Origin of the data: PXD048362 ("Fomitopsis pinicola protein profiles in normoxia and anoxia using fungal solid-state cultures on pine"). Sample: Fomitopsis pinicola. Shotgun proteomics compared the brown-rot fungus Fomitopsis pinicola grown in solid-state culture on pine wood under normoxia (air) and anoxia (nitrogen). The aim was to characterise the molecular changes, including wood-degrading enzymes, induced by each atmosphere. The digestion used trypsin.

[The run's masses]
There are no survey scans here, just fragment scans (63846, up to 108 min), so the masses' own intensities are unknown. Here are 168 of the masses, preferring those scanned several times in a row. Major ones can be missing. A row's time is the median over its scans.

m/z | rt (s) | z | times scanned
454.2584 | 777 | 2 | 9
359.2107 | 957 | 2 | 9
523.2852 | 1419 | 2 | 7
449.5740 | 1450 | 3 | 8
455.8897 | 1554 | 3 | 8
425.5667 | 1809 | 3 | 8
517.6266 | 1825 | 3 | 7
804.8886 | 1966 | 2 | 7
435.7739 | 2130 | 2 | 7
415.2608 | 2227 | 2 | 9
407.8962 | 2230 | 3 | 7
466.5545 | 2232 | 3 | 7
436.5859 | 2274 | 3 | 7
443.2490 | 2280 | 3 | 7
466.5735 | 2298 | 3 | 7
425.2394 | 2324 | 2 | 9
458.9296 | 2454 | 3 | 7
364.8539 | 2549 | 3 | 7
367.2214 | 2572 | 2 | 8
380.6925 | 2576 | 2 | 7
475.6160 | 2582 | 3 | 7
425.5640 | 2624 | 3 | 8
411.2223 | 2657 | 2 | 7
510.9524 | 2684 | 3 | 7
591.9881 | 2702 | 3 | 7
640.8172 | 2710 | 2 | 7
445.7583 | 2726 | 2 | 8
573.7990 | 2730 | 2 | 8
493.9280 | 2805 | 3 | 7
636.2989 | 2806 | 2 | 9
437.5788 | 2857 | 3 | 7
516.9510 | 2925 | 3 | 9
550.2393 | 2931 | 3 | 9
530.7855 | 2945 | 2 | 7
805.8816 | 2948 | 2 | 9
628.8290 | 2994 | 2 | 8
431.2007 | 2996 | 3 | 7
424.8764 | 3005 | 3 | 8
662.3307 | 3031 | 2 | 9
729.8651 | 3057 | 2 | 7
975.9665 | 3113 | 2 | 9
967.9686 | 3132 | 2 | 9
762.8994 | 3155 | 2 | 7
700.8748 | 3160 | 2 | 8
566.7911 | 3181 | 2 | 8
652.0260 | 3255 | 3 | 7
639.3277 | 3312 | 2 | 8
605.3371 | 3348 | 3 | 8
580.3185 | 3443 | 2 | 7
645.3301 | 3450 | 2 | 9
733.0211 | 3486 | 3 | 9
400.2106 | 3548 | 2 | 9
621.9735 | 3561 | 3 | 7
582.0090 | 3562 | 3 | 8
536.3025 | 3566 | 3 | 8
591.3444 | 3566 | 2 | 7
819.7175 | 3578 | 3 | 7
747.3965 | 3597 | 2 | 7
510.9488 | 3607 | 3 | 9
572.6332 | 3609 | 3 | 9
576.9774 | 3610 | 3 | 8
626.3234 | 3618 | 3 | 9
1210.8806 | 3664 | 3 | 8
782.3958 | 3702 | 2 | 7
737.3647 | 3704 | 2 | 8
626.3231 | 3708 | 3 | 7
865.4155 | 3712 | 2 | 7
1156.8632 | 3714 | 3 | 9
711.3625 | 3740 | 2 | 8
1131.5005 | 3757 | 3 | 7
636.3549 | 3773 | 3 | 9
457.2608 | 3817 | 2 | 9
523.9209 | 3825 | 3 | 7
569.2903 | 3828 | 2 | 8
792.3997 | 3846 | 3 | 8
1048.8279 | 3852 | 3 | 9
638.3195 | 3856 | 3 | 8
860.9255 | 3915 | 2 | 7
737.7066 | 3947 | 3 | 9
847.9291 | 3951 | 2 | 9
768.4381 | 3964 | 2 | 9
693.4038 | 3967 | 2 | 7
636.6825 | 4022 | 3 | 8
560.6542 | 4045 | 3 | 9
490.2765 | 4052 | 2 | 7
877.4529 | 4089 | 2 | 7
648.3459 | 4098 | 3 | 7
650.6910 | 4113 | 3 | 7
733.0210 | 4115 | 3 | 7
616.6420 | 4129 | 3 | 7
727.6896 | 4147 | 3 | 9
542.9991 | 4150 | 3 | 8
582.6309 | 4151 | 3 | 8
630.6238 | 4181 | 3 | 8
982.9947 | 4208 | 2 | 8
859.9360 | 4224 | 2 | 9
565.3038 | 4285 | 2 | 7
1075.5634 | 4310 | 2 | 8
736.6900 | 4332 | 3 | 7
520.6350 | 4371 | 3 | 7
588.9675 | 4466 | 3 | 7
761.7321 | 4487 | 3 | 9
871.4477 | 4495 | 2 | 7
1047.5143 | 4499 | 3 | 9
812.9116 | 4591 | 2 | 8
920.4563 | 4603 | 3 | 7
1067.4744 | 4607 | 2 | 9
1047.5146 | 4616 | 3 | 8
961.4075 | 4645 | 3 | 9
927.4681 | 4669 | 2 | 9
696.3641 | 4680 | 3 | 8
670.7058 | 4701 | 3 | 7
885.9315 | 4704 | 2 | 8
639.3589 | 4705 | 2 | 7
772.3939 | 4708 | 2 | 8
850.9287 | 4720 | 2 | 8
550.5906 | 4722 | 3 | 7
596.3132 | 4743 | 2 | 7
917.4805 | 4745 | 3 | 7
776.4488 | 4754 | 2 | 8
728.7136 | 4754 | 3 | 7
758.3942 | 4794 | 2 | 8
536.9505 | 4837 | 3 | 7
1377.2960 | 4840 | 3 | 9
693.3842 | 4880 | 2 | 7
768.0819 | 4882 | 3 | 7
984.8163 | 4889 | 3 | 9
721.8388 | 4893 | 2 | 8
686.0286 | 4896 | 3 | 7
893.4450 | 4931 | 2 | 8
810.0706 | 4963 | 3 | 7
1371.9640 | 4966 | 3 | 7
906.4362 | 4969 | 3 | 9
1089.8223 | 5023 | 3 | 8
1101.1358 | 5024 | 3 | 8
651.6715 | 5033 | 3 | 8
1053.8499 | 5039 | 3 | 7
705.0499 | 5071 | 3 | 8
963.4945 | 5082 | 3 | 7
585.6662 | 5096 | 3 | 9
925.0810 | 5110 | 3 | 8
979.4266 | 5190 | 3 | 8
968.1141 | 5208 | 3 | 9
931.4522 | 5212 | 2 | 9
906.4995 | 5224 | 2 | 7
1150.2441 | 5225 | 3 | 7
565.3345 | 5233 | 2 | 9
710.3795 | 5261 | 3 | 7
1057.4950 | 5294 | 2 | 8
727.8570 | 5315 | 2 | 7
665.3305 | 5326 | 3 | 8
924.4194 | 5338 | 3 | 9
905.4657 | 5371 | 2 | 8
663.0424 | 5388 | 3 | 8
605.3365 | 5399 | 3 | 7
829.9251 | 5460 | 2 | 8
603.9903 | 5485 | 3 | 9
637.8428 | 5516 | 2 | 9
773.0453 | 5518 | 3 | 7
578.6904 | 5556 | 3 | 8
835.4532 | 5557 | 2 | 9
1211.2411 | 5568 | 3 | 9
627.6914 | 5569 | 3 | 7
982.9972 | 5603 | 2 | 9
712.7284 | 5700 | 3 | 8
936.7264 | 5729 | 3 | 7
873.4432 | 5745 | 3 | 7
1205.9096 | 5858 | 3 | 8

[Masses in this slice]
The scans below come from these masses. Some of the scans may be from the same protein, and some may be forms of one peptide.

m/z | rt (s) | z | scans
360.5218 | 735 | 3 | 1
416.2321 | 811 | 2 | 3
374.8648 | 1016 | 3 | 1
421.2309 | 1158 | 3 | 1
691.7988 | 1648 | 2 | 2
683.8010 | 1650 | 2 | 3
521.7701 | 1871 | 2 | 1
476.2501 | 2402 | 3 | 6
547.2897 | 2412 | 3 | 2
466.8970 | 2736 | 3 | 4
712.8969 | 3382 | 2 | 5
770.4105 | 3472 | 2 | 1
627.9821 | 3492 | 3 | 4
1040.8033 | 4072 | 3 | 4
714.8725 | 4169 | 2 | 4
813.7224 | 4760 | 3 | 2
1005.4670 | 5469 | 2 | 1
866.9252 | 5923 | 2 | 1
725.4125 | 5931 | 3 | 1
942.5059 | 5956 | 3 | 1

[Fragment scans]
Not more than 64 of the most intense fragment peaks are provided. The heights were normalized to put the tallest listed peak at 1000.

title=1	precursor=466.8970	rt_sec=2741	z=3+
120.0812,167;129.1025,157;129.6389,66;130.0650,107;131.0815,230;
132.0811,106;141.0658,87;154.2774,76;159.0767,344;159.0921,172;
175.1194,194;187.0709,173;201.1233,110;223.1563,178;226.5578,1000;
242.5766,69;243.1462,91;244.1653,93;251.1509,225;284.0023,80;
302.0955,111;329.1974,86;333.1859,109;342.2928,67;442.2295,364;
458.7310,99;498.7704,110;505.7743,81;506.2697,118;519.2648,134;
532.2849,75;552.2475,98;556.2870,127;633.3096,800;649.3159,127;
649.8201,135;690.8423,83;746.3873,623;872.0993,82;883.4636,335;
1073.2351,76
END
What it could be:
* TGEDIHINWTGR (confidence 0.99)
Source protein: 6-phosphogluconate dehydrogenase, decarboxylating (FOMPIDRAFT_1021897, S8G1G7, Fomitopsis schrenkii)
What each peak is: y1+ +R = 175.1194, y3+ +TG = 333.1859, y4+ +W = 519.2648, y5+ +N = 633.3096, y6+ +I = 746.3873, y7+ +H = 883.4636, y7++ = 442.2295, y8++ +I = 498.7704, y9++ +D = 556.2870, y11++ +GE = 649.3159, b2+ +TG = 159.0767, b2-H2O+ = 141.0658, a2+ = 131.0815, internal GE = 187.0709, internal IH-CO = 223.1563, internal IH = 251.1509, internal GED = 302.0955, Imm-W = 159.0921, y11++ 13C = 649.8201

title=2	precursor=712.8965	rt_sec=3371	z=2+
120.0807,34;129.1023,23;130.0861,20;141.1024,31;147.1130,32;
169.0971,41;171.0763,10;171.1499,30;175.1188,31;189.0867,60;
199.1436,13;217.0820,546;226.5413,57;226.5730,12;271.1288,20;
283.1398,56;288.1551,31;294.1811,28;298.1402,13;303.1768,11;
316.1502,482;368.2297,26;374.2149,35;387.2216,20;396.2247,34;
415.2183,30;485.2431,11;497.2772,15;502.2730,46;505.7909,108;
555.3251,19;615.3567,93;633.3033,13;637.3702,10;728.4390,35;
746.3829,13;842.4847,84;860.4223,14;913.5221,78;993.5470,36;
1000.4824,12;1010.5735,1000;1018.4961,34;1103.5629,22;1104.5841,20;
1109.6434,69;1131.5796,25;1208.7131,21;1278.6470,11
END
What it could be:
* SEVVPANILQAQR (confidence 0.99)
Source protein: 6-phosphogluconate dehydrogenase, decarboxylating (FOMPIDRAFT_1021897, S8G1G7, Fomitopsis schrenkii)
What each peak is: y1+ +R = 175.1188, y2+ +Q = 303.1768, y3+ +A = 374.2149, y4+ +Q = 502.2730, y5+ +L = 615.3567, y6+ +I = 728.4390, y7+ +N = 842.4847, y8+ +A = 913.5221, y9+ +P = 1010.5735, y9++ = 505.7909, y10+ +V = 1109.6434, y10++ = 555.3251, y11+ +V = 1208.7131, b2+ +SE = 217.0820, b3+ +V = 316.1502, b4+ +V = 415.2183, y4-NH3+ = 485.2431, y9-NH3+ = 993.5470, y9-NH3++ = 497.2772, b3-H2O+ = 298.1402, a2+ = 189.0867, a3+ = 288.1551, a4+ = 387.2216, internal PA-CO = 141.1024, internal PA = 169.0971, internal VV-CO = 171.1499, internal VV = 199.1436, internal PAN = 283.1398, internal PANI = 396.2247, internal PANILQ = 637.3702

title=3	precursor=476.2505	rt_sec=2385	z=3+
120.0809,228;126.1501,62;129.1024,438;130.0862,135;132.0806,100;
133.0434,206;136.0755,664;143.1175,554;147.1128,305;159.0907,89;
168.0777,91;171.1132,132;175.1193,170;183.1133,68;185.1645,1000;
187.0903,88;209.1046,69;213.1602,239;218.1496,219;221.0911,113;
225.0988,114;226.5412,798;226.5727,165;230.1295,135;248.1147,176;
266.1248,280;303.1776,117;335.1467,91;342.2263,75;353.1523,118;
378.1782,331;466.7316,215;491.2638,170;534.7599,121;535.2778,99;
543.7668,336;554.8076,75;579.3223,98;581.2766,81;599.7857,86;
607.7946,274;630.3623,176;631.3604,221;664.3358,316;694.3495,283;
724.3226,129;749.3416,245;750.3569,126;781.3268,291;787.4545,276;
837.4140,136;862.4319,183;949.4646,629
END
What it could be:
* VLGAHSIEELC[Carbamidomethyl]AK (confidence 0.99)
Source protein: 6-phosphogluconate dehydrogenase, decarboxylating (FOMPIDRAFT_1021897, S8G1G7, Fomitopsis schrenkii)
What each peak is: y1+ +K = 147.1128, y2+ +A = 218.1496, y3+ +C[Carbamidomethyl] = 378.1782, y4+ +L = 491.2638, y6+ +EE = 749.3416, y7+ +I = 862.4319, y8+ +S = 949.4646, y9++ +H = 543.7668, y11++ +GA = 607.7946, y12++ +L = 664.3358, b2+ +VL = 213.1602, y1-H2O+ = 129.1024, y1-NH3+ = 130.0862, y9-H2O++ = 534.7599, a2+ = 185.1645, internal GAH = 266.1248, Imm-C(cam) = 133.0434

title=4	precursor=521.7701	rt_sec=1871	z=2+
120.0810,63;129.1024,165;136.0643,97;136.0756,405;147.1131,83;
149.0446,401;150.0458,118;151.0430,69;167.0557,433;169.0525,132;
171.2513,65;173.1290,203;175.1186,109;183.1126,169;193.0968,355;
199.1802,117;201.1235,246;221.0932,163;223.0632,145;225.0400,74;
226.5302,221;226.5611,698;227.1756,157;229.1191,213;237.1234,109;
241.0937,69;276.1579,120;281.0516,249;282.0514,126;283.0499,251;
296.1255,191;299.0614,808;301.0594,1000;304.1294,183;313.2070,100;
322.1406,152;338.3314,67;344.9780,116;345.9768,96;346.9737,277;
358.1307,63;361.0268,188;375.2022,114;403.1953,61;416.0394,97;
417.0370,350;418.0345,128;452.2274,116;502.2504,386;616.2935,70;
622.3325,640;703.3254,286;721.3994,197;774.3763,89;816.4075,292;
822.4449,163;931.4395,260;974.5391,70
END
What it could be:
* GYTVVAYNR (confidence 0.99)
Source protein: 6-phosphogluconate dehydrogenase, decarboxylating (FOMPIDRAFT_1021897, S8G1G7, Fomitopsis schrenkii)
What each peak is: y1+ +R = 175.1186, y3+ +YN = 452.2274, y5+ +VA = 622.3325, y6+ +V = 721.3994, y7+ +T = 822.4449, b2+ +GY = 221.0932, b3+ +T = 322.1406, b3-H2O+ = 304.1294, b4-H2O+ = 403.1953, a2+ = 193.0968, Imm-Y = 136.0756

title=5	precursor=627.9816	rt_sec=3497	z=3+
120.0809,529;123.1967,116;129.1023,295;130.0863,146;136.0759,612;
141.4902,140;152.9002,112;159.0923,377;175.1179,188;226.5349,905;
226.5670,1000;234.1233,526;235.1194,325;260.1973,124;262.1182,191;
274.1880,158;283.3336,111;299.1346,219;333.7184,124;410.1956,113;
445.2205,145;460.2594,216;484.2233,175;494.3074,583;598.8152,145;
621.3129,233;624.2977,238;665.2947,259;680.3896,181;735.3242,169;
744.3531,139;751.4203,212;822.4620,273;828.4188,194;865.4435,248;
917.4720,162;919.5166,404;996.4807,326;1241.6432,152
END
What it could be:
* YGPSLM[Oxidation]PGGSPAAWPHIK (confidence 0.90)
Source protein: 6-phosphogluconate dehydrogenase, decarboxylating (FOMPIDRAFT_1021897, S8G1G7, Fomitopsis schrenkii)
What each peak is: y2+ +IK = 260.1973, y4+ +PH = 494.3074, y5+ +W = 680.3896, y6+ +A = 751.4203, y7+ +A = 822.4620, y8+ +P = 919.5166, y8++ = 460.2594, b6+ = 665.2947, y1-H2O+ = 129.1023, y1-NH3+ = 130.0863, b11-CH4SO+ = 996.4807, internal PGGS = 299.1346, Imm-Y = 136.0759, Imm-W = 159.0923

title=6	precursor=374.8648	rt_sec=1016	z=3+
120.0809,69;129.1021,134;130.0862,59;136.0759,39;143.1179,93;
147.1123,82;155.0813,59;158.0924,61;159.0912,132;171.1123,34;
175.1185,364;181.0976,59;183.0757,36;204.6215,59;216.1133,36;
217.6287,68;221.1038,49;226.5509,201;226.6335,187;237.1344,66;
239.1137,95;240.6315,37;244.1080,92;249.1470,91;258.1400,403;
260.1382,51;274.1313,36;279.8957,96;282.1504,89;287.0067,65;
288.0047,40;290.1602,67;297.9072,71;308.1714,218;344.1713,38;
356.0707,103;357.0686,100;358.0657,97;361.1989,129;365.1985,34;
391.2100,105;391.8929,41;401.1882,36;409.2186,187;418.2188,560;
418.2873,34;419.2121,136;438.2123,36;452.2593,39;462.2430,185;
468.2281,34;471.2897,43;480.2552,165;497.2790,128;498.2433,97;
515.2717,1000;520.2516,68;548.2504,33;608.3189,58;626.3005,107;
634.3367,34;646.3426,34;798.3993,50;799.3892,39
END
What it could be:
* AVHTAQPGWR (confidence 0.99)
Source protein: 6-phosphogluconate dehydrogenase, decarboxylating (FOMPIDRAFT_1021897, S8G1G7, Fomitopsis schrenkii)
What each peak is: y1+ +R = 175.1185, y2+ +W = 361.1989, y3+ +G = 418.2188, y4+ +P = 515.2717, y4++ = 258.1400, b2+ +AV = 171.1123, b3+ +H = 308.1714, b4+ +T = 409.2186, b5+ +A = 480.2552, b5++ = 240.6315, b6+ +Q = 608.3189, y1-NH3+ = 158.0924, y2-NH3+ = 344.1713, y3-NH3+ = 401.1882, y4-NH3+ = 498.2433, y5-NH3+ = 626.3005, y8-NH3++ = 468.2281, b3-H2O+ = 290.1602, b4-H2O+ = 391.2100, b5-H2O+ = 462.2430, a2+ = 143.1179, a5+ = 452.2593, internal PG = 155.0813, internal GW-CO = 216.1133, internal HT-H2O = 221.1038, internal VH = 237.1344, internal HT = 239.1137, internal GW = 244.1080, internal HTAQ = 438.2123, Imm-W = 159.0912

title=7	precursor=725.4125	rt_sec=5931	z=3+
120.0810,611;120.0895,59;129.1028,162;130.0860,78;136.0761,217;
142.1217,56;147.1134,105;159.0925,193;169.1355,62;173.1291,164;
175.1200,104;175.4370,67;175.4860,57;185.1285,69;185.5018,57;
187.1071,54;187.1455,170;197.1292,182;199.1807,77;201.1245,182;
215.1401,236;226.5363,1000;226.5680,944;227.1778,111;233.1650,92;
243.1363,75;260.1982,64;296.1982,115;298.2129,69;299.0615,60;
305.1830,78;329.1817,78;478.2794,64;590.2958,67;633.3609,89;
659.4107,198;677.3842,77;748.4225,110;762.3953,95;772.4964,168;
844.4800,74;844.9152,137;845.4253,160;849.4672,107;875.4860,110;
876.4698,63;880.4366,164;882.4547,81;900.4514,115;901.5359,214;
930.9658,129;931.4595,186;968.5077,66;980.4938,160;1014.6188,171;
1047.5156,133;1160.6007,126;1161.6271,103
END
What it could be:
* WNKGVLDSFLIEITANILK (confidence 0.99)
Source protein: 6-phosphogluconate dehydrogenase, decarboxylating (FOMPIDRAFT_1021897, S8G1G7, Fomitopsis schrenkii)
What each peak is: y1+ +K = 147.1134, y2+ +L = 260.1982, y3++ +I = 187.1455, y6+ +TAN = 659.4107, y7+ +I = 772.4964, y8+ +E = 901.5359, y9+ +I = 1014.6188, b8+ = 900.4514, b9+ +F = 1047.5156, b10+ +L = 1160.6007, y1-H2O+ = 129.1028, y1-NH3+ = 130.0860, b8-H2O+ = 882.4547, Imm-F = 120.0810, Imm-W = 159.0925

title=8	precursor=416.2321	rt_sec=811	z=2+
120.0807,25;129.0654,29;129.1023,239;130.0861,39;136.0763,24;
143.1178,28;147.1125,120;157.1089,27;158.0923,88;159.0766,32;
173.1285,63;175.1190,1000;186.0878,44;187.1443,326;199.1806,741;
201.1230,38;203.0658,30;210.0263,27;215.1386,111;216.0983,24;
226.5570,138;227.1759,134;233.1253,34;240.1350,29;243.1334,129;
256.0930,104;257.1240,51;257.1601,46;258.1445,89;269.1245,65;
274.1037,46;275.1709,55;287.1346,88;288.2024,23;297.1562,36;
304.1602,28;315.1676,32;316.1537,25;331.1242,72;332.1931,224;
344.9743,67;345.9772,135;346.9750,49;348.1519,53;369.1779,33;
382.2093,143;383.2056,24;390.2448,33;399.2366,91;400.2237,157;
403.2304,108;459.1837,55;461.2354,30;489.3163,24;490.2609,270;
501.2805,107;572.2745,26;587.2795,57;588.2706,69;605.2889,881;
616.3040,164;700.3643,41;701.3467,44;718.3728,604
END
What it could be:
* ILDSAGQK (confidence 0.99)
Source protein: 6-phosphogluconate dehydrogenase, decarboxylating (FOMPIDRAFT_1021897, S8G1G7, Fomitopsis schrenkii)
What each peak is: y1+ +K = 147.1125, y2+ +Q = 275.1709, y3+ +G = 332.1931, y4+ +A = 403.2304, y5+ +S = 490.2609, y6+ +D = 605.2889, y7+ +L = 718.3728, b2+ +IL = 227.1759, y1-H2O+ = 129.1023, y1-NH3+ = 130.0861, y2-H2O+ = 257.1601, y2-NH3+ = 258.1445, y3-NH3+ = 315.1676, y6-H2O+ = 587.2795, y7-H2O+ = 700.3643, y7-NH3+ = 701.3467, a2+ = 199.1806, internal AG = 129.0654, internal GQ-CO = 158.0923, internal SA = 159.0766, internal GQ = 186.0878, internal DS = 203.0658, internal SAG = 216.0983, internal DSA-H2O = 256.0930, internal AGQ = 257.1240, internal DSA = 274.1037, internal DSAG = 331.1242

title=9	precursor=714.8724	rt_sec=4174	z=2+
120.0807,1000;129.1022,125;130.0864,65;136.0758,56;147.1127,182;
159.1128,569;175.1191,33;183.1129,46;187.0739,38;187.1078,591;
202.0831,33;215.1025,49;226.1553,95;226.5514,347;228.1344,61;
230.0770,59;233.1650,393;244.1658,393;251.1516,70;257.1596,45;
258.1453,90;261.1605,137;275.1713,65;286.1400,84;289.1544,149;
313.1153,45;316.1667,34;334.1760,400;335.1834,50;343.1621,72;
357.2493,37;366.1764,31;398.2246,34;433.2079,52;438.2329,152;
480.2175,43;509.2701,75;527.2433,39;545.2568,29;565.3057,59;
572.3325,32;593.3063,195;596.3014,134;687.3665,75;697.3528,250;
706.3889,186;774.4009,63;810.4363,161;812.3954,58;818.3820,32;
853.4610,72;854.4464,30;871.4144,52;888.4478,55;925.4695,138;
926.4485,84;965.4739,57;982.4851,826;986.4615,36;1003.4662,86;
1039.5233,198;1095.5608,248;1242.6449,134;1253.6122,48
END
What it could be:
* SVFLGDITSAYQK (confidence 0.99)
Source protein: 6-phosphogluconate dehydrogenase, decarboxylating (FOMPIDRAFT_1021897, S8G1G7, Fomitopsis schrenkii)
What each peak is: y1+ +K = 147.1127, y2+ +Q = 275.1713, y3+ +Y = 438.2329, y4+ +A = 509.2701, y5+ +S = 596.3014, y6+ +T = 697.3528, y7+ +I = 810.4363, y8+ +D = 925.4695, y9+ +G = 982.4851, y10+ +L = 1095.5608, y11+ +F = 1242.6449, b2+ +SV = 187.1078, b3+ +F = 334.1760, y1-H2O+ = 129.1022, y1-NH3+ = 130.0864, y2-H2O+ = 257.1596, y2-NH3+ = 258.1453, b3-H2O+ = 316.1667, a2+ = 159.1128, internal FL-CO = 233.1650, internal FL = 261.1605, internal LGD = 286.1400, internal FLGD = 433.2079, Imm-F = 120.0807, Imm-Y = 136.0758
Likely interfering peptide: LNDLHIFADVDNSDNTLPK/3 at m/z 714.36, with b2+ = 228.1344, y2+ = 244.1658, b3+ = 343.1621, y3+ = 357.2493, b5+ = 593.3063, y6+ = 687.3665, b6+ = 706.3889, y7+ = 774.4009, b7+ = 853.4610, y8+ = 888.4478, y9+ = 1003.4662, b9+ = 1039.5233, b11+ = 1253.6122

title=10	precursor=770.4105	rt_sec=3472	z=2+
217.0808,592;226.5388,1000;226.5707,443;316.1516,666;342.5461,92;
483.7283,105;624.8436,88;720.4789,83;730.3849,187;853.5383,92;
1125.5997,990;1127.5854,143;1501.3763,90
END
Compared with scan 2, this peptide measures about 115.03 Da heavier. The peaks in common include scan 2's b2+ and b3+. Moved by the same mass: that scan's y5+ to 730.3849 (y6+ here), y9+ to 1125.5997 (y10+ here).
What it could be:
* SEVVPANILQAQRD (confidence 0.90)
Source protein: 6-phosphogluconate dehydrogenase, decarboxylating (FOMPIDRAFT_1021897, S8G1G7, Fomitopsis schrenkii)
What each peak is: y6+ = 730.3849, y10+ = 1125.5997, b2+ +SE = 217.0808, b3+ +V = 316.1516

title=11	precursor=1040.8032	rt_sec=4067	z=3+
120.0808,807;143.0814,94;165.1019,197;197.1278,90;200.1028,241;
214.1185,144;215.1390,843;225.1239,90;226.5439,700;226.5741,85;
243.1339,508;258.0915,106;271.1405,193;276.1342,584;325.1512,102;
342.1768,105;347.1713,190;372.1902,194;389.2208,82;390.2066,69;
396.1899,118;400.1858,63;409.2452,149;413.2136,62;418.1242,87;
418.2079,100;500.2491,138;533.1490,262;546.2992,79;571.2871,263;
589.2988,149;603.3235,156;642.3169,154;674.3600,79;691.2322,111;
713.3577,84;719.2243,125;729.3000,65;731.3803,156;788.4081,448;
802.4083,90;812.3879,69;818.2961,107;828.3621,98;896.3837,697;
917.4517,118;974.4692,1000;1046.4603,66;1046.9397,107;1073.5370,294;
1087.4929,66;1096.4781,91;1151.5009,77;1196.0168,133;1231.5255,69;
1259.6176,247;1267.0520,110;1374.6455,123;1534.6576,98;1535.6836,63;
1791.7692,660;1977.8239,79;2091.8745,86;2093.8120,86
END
What it could be:
* EIFQAAAAQVNGEPC[Carbamidomethyl]C[Carbamidomethyl]DWVGEGGAGHYVK (confidence 0.99)
Source protein: 6-phosphogluconate dehydrogenase, decarboxylating (FOMPIDRAFT_1021897, S8G1G7, Fomitopsis schrenkii)
What each peak is: y3+ +YVK = 409.2452, y4+ +H = 546.2992, y5+ +G = 603.3235, y6+ +A = 674.3600, y8+ +GG = 788.4081, y9+ +E = 917.4517, y10+ +G = 974.4692, y11+ +V = 1073.5370, y12+ +W = 1259.6176, y13+ +D = 1374.6455, y14+ +C[Carbamidomethyl] = 1534.6576, y16+ +PC[Carbamidomethyl] = 1791.7692, y16++ = 896.3837, y18+ +GE = 1977.8239, y19+ +N = 2091.8745, b2+ +EI = 243.1339, b3+ +F = 390.2066, b5+ +QA = 589.2988, b7+ +AA = 731.3803, b8+ +A = 802.4083, y21-NH3++ = 1151.5009, b2-H2O+ = 225.1239, b3-H2O+ = 372.1902, b4-H2O+ = 500.2491, b5-H2O+ = 571.2871, b6-H2O+ = 642.3169, b7-H2O+ = 713.3577, a2+ = 215.1390, internal AA = 143.0814, internal QA = 200.1028, internal VN = 214.1185, internal PC[Carbamidomethyl] = 258.0915, internal QAA = 271.1405, internal FQ = 276.1342, internal QVN = 342.1768, internal FQA = 347.1713, internal IFQ = 389.2208, internal VNGE = 400.1858, internal AQVN = 413.2136, internal PC[Carbamidomethyl]C[Carbamidomethyl] = 418.1242, internal FQAA = 418.2079, internal PC[Carbamidomethyl]C[Carbamidomethyl]D = 533.1490, internal PC[Carbamidomethyl]C[Carbamidomethyl]DW = 719.2243, internal PC[Carbamidomethyl]C[Carbamidomethyl]DWV = 818.2961, Imm-F = 120.0808

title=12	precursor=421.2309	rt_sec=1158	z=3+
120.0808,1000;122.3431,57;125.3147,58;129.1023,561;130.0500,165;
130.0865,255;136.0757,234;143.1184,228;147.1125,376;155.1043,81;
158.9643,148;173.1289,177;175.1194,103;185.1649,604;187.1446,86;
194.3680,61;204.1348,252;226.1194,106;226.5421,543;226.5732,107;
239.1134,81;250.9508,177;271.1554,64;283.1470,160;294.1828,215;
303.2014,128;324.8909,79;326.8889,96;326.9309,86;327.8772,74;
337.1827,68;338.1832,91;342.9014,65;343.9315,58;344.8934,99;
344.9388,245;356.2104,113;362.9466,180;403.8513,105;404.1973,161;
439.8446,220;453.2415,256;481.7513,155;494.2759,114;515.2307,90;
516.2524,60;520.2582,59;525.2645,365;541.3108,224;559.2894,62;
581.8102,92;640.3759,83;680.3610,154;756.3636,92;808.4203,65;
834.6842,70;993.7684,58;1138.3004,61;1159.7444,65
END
What it could be:
* VISGPQKEEFK (confidence 0.99)
Source protein: 6-phosphogluconate dehydrogenase, decarboxylating (FOMPIDRAFT_1021897, S8G1G7, Fomitopsis schrenkii)
What each peak is: y1+ +K = 147.1125, y2+ +F = 294.1828, y5+ +KEE = 680.3610, y6+ +Q = 808.4203, y7++ +P = 453.2415, y8++ +G = 481.7513, y9++ +S = 525.2645, y10++ +I = 581.8102, y1-H2O+ = 129.1023, y1-NH3+ = 130.0865, a2+ = 185.1649, Imm-F = 120.0808

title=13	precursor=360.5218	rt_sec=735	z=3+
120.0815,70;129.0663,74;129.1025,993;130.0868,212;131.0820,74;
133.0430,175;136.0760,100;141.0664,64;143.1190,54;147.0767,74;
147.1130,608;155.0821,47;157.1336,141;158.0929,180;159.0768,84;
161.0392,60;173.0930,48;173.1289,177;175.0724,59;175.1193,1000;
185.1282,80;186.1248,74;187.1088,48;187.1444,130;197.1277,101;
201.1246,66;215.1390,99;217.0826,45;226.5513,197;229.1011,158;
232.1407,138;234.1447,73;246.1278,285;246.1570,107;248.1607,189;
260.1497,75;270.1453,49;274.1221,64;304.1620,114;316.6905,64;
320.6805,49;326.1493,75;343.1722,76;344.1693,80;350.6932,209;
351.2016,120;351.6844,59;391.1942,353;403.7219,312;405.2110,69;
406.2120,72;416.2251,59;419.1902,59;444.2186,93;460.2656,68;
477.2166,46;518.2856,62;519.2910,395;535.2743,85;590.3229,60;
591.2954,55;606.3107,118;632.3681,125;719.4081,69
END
What it could be:
* C[Carbamidomethyl]LSSIKSER (confidence 0.99)
Source protein: 6-phosphogluconate dehydrogenase, decarboxylating (FOMPIDRAFT_1021897, S8G1G7, Fomitopsis schrenkii)
What each peak is: y1+ +R = 175.1193, y2+ +E = 304.1620, y3+ +S = 391.1942, y4+ +K = 519.2910, y4++ = 260.1497, y5+ +I = 632.3681, y5++ = 316.6905, y6+ +S = 719.4081, y7++ +S = 403.7219, y8++ +L = 460.2656, b2+ +C[Carbamidomethyl]L = 274.1221, y1-NH3+ = 158.0929, y6-H2O++ = 351.2016, b8-H2O++ = 444.2186, a1+ = 133.0430, a2+ = 246.1278

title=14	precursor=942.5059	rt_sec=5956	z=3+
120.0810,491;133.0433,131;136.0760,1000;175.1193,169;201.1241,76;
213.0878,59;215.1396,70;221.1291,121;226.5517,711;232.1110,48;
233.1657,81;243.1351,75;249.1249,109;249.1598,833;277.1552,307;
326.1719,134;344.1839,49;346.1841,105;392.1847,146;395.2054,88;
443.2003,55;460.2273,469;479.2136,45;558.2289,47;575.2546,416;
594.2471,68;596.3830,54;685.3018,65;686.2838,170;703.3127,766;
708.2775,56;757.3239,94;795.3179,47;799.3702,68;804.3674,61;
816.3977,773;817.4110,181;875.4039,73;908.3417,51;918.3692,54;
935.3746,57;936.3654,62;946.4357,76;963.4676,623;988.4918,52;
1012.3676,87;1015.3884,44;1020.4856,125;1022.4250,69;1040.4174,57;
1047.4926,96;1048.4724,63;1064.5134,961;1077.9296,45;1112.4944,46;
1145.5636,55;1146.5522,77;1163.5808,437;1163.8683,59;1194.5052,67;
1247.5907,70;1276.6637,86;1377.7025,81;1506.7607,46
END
What it could be:
* IIAQAVLWGIPTPAFSTALAFFDGYR (confidence 0.90)
Source protein: 6-phosphogluconate dehydrogenase, decarboxylating (FOMPIDRAFT_1021897, S8G1G7, Fomitopsis schrenkii)
What each peak is: y1+ +R = 175.1193, y3+ +GY = 395.2054, y6+ +FFD = 804.3674, y7+ +A = 875.4039, y8+ +L = 988.4918, y11+ +STA = 1247.5907, b6+ = 596.3830, Imm-F = 120.0810, Imm-Y = 136.0760

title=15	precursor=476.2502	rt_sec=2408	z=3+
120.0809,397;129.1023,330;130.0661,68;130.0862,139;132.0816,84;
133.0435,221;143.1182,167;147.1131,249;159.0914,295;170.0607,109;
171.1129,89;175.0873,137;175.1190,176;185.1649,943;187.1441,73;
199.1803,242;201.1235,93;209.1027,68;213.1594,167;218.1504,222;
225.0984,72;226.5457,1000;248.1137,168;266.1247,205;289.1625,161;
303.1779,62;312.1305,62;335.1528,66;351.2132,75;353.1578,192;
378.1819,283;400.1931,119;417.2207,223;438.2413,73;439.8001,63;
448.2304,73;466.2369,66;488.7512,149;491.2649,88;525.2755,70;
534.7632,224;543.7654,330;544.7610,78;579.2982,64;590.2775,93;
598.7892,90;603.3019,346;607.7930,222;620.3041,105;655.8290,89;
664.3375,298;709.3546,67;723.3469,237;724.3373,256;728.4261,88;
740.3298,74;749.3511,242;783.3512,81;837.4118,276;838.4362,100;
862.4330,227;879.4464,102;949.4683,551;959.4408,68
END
Same precursor as scan 3 and at about the same time. The peaks in common include that scan's y3+, y4+, y6+, y7+, y8+, y9++, y11++ and y12++.
What it could be:
* VLGAHSIEELC[Carbamidomethyl]AK (confidence 0.99)
Source protein: 6-phosphogluconate dehydrogenase, decarboxylating (FOMPIDRAFT_1021897, S8G1G7, Fomitopsis schrenkii)
What each peak is: y1+ +K = 147.1131, y2+ +A = 218.1504, y3+ +C[Carbamidomethyl] = 378.1819, y4+ +L = 491.2649, y5+ +E = 620.3041, y6+ +E = 749.3511, y7+ +I = 862.4330, y8+ +S = 949.4683, y9++ +H = 543.7654, y11++ +GA = 607.7930, y12++ +L = 664.3375, b2+ +VL = 213.1594, y1-H2O+ = 129.1023, y1-NH3+ = 130.0862, y2-NH3+ = 201.1235, y8-H2O++ = 466.2369, y9-H2O++ = 534.7632, y11-H2O++ = 598.7892, y12-NH3++ = 655.8290, a2+ = 185.1649, internal GAH = 266.1247, internal GAHS = 353.1578, Imm-C(cam) = 133.0435

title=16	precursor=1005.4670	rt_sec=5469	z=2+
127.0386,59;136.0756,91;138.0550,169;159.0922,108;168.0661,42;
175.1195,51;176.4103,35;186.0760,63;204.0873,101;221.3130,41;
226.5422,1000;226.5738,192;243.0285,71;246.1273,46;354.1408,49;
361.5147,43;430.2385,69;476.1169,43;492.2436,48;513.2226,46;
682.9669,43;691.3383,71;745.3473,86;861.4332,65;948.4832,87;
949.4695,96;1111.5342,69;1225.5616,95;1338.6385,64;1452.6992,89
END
What it could be:
* EQNWNLNYAGIAQM[Oxidation]WR (confidence 0.90)
Source protein: 6-phosphogluconate dehydrogenase, decarboxylating (FOMPIDRAFT_1021897, S8G1G7, Fomitopsis schrenkii)
What each peak is: y1+ +R = 175.1195, y8+ = 948.4832, y9+ +Y = 1111.5342, y10+ +N = 1225.5616, y11+ +L = 1338.6385, y12+ +N = 1452.6992, b3-H2O+ = 354.1408, Imm-Y = 136.0756, Imm-W = 159.0922

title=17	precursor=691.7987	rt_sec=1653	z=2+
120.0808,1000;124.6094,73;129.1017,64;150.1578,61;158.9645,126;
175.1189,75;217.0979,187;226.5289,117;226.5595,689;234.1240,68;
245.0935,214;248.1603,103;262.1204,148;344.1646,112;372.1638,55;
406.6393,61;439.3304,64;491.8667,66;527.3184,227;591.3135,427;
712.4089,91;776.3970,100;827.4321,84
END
What it could be:
* FNDDDGQPM[Oxidation]VTK (confidence 0.90)
Source protein: 6-phosphogluconate dehydrogenase, decarboxylating (FOMPIDRAFT_1021897, S8G1G7, Fomitopsis schrenkii)
What each peak is: y2+ +TK = 248.1603, y5+ +PM[Oxidation]V = 591.3135, y7+ +GQ = 776.3970, b2+ +FN = 262.1204, y1-H2O+ = 129.1017, y5-CH4SO+ = 527.3184, b2-NH3+ = 245.0935, a2+ = 234.1240, internal PM[Oxidation]V = 344.1646, Imm-F = 120.0808

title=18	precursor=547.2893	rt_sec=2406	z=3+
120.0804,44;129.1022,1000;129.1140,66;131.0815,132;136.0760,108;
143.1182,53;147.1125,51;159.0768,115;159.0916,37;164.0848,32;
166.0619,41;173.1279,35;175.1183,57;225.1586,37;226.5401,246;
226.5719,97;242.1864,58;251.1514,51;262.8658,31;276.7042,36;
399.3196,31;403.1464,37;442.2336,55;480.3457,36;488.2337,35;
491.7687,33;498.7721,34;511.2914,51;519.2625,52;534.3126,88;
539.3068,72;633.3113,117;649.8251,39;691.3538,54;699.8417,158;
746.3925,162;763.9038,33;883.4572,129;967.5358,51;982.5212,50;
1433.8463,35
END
Compared with scan 1, this peptide measures about 241.18 Da heavier. Shared peaks include scan 1's y1+, y4+, y5+, y6+, y7+, y7++ and y8++.
What it could be:
* LKTGEDIHINWTGR (confidence 0.99)
Source protein: 6-phosphogluconate dehydrogenase, decarboxylating (FOMPIDRAFT_1021897, S8G1G7, Fomitopsis schrenkii)
What each peak is: y1+ +R = 175.1183, y4+ +WTG = 519.2625, y5+ +N = 633.3113, y6+ +I = 746.3925, y7+ +H = 883.4572, y7++ = 442.2336, y8++ +I = 498.7721, y12++ = 699.8417, y13++ +K = 763.9038, b2+ +LK = 242.1864, b2-NH3+ = 225.1586, b5-H2O+ = 511.2914, internal TGED = 403.1464, Imm-R = 129.1140, Imm-W = 159.0916

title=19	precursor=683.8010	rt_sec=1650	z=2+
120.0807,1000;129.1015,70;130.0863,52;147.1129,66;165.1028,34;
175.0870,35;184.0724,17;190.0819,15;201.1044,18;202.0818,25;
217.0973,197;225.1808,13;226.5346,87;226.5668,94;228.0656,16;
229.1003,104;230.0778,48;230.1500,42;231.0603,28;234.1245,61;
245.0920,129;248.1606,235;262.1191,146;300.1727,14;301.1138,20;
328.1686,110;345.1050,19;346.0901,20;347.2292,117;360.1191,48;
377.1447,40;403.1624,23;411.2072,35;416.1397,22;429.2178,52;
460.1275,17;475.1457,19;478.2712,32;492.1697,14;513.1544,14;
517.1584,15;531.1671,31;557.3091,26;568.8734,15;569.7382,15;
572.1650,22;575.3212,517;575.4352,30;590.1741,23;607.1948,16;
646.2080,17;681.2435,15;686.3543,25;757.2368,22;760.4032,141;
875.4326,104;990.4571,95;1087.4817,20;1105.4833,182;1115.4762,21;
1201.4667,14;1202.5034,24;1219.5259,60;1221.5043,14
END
Relative to scan 17, this peptide measures about 16.00 Da lighter. The peaks in common include that scan's b2+ and y2+. Moved by the same mass: that scan's y5+ to 575.3212, y7+ to 760.4032.
What it could be:
* FNDDDGQPMVTK (confidence 0.99)
Source protein: 6-phosphogluconate dehydrogenase, decarboxylating (FOMPIDRAFT_1021897, S8G1G7, Fomitopsis schrenkii)
What each peak is: y1+ +K = 147.1129, y2+ +T = 248.1606, y3+ +V = 347.2292, y4+ +M = 478.2712, y5+ +P = 575.3212, y7+ +GQ = 760.4032, y8+ +D = 875.4326, y9+ +D = 990.4571, y10+ +D = 1105.4833, y11+ +N = 1219.5259, b2+ +FN = 262.1191, b3+ +D = 377.1447, b4+ +D = 492.1697, b5+ +D = 607.1948, y1-H2O+ = 129.1015, y1-NH3+ = 130.0863, y2-H2O+ = 230.1500, y5-H2O+ = 557.3091, y6-NH3+ = 686.3543, y8-H2O++ = 429.2178, y10-H2O+ = 1087.4817, y11-NH3+ = 1202.5034, b2-NH3+ = 245.0920, b3-NH3+ = 360.1191, b4-NH3+ = 475.1457, b5-NH3+ = 590.1741, b6-H2O+ = 646.2080, a2+ = 234.1245, internal PM-CO = 201.1044, internal ND-CO = 202.0818, internal PM = 229.1003, internal ND = 230.0778, internal DD = 231.0603, internal DGQ = 301.1138, internal PMV = 328.1686, internal NDD = 345.1050, internal DDD = 346.0901, internal DDGQ = 416.1397, Imm-F = 120.0807

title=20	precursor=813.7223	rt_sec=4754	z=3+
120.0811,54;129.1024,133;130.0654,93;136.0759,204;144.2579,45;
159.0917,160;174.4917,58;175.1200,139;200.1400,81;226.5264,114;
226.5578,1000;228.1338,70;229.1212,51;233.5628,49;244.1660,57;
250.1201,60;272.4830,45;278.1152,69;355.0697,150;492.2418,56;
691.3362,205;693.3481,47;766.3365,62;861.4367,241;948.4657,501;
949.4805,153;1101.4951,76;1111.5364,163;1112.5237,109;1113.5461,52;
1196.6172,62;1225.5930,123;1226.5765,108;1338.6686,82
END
Relative to scan 16, this peptide measures about 429.23 Da heavier. The peaks in common include that scan's y1+, y8+ and y9+.
What it could be:
* ETAKEQNWNLNYAGIAQM[Oxidation]WR (confidence 0.90)
Source protein: 6-phosphogluconate dehydrogenase, decarboxylating (FOMPIDRAFT_1021897, S8G1G7, Fomitopsis schrenkii)
What each peak is: y1+ +R = 175.1200, y8+ = 948.4657, y9+ +Y = 1111.5364, y10+ +N = 1225.5930, y11+ +L = 1338.6686, b9+ = 1101.4951, Imm-Y = 136.0759, Imm-W = 159.0917

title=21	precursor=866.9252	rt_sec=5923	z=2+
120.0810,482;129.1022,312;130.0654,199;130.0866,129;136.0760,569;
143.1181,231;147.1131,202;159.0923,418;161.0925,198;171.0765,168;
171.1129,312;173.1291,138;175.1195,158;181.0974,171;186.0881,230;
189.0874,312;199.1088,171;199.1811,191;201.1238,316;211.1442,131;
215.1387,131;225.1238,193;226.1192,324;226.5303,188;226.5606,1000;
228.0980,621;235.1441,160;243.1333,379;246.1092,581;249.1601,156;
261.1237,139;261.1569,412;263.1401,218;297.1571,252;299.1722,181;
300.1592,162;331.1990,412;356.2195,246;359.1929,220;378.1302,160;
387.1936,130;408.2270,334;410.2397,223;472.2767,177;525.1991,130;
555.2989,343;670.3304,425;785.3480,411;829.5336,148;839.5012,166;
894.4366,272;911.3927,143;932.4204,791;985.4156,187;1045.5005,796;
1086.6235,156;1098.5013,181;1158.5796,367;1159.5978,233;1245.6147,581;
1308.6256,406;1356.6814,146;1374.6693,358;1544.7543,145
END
What it could be:
* TSGLESLLFDDFFNK (confidence 0.99)
Source protein: 6-phosphogluconate dehydrogenase, decarboxylating (FOMPIDRAFT_1021897, S8G1G7, Fomitopsis schrenkii)
What each peak is: y1+ +K = 147.1131, y2+ +N = 261.1569, y3+ +F = 408.2270, y4+ +F = 555.2989, y5+ +D = 670.3304, y6+ +D = 785.3480, y7+ +F = 932.4204, y8+ +L = 1045.5005, y9+ +L = 1158.5796, y10+ +S = 1245.6147, y11+ +E = 1374.6693, y13+ +GL = 1544.7543, b2+ +TS = 189.0874, b3+ +G = 246.1092, b4+ +L = 359.1929, y1-H2O+ = 129.1022, y1-NH3+ = 130.0866, b2-H2O+ = 171.0765, b3-H2O+ = 228.0980, a2+ = 161.0925, a4+ = 331.1990, internal GL-CO = 143.1181, internal GL = 171.1129, internal SL-CO = 173.1291, internal SL = 201.1238, internal LE-CO = 215.1387, internal LE-H2O = 225.1238, internal LE = 243.1333, internal FDD = 378.1302, internal FDDF = 525.1991, Imm-F = 120.0810

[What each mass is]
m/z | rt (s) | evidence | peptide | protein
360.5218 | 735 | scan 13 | C[Carbamidomethyl]LSSIKSER | 6-phosphogluconate dehydrogenase, decarboxylating (S8G1G7)
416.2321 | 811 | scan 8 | ILDSAGQK | 6-phosphogluconate dehydrogenase, decarboxylating (S8G1G7)
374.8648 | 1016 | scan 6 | AVHTAQPGWR | 6-phosphogluconate dehydrogenase, decarboxylating (S8G1G7)
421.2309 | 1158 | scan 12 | VISGPQKEEFK | 6-phosphogluconate dehydrogenase, decarboxylating (S8G1G7)
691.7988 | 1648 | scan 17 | FNDDDGQPM[Oxidation]VTK | 6-phosphogluconate dehydrogenase, decarboxylating (S8G1G7)
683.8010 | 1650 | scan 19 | FNDDDGQPMVTK | 6-phosphogluconate dehydrogenase, decarboxylating (S8G1G7)
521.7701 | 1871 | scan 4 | GYTVVAYNR | 6-phosphogluconate dehydrogenase, decarboxylating (S8G1G7)
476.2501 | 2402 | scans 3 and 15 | VLGAHSIEELC[Carbamidomethyl]AK | 6-phosphogluconate dehydrogenase, decarboxylating (S8G1G7)
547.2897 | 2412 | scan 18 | LKTGEDIHINWTGR | 6-phosphogluconate dehydrogenase, decarboxylating (S8G1G7)
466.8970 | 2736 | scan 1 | TGEDIHINWTGR | 6-phosphogluconate dehydrogenase, decarboxylating (S8G1G7)
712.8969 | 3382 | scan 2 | SEVVPANILQAQR | 6-phosphogluconate dehydrogenase, decarboxylating (S8G1G7)
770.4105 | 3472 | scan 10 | SEVVPANILQAQRD | 6-phosphogluconate dehydrogenase, decarboxylating (S8G1G7)
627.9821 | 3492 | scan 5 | YGPSLM[Oxidation]PGGSPAAWPHIK | 6-phosphogluconate dehydrogenase, decarboxylating (S8G1G7)
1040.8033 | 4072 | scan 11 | EIFQAAAAQVNGEPC[Carbamidomethyl]C[Carbamidomethyl]DWVGEGGAGHYVK | 6-phosphogluconate dehydrogenase, decarboxylating (S8G1G7)
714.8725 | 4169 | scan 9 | SVFLGDITSAYQK | 6-phosphogluconate dehydrogenase, decarboxylating (S8G1G7)
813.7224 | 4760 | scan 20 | ETAKEQNWNLNYAGIAQM[Oxidation]WR | 6-phosphogluconate dehydrogenase, decarboxylating (S8G1G7)
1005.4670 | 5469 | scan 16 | EQNWNLNYAGIAQM[Oxidation]WR | 6-phosphogluconate dehydrogenase, decarboxylating (S8G1G7)
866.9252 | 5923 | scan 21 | TSGLESLLFDDFFNK | 6-phosphogluconate dehydrogenase, decarboxylating (S8G1G7)
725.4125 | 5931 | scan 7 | WNKGVLDSFLIEITANILK | 6-phosphogluconate dehydrogenase, decarboxylating (S8G1G7)
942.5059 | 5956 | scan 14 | IIAQAVLWGIPTPAFSTALAFFDGYR | 6-phosphogluconate dehydrogenase, decarboxylating (S8G1G7)

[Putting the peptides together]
- Scans 1, 2, 3, 4, 5, 6, 7, 8, 9, 10, 11, 12, 13, 14, 15, 16, 17, 18, 19, 20 and 21: 19 peptides of 6-phosphogluconate dehydrogenase, decarboxylating (FOMPIDRAFT_1021897, S8G1G7, Fomitopsis schrenkii). These scans cover residues 28-36, 54-66, 139-185, 224-262, 290-298, 304-314, 345-364, 371-408, 410-449 and 467-480 of its 491 residues.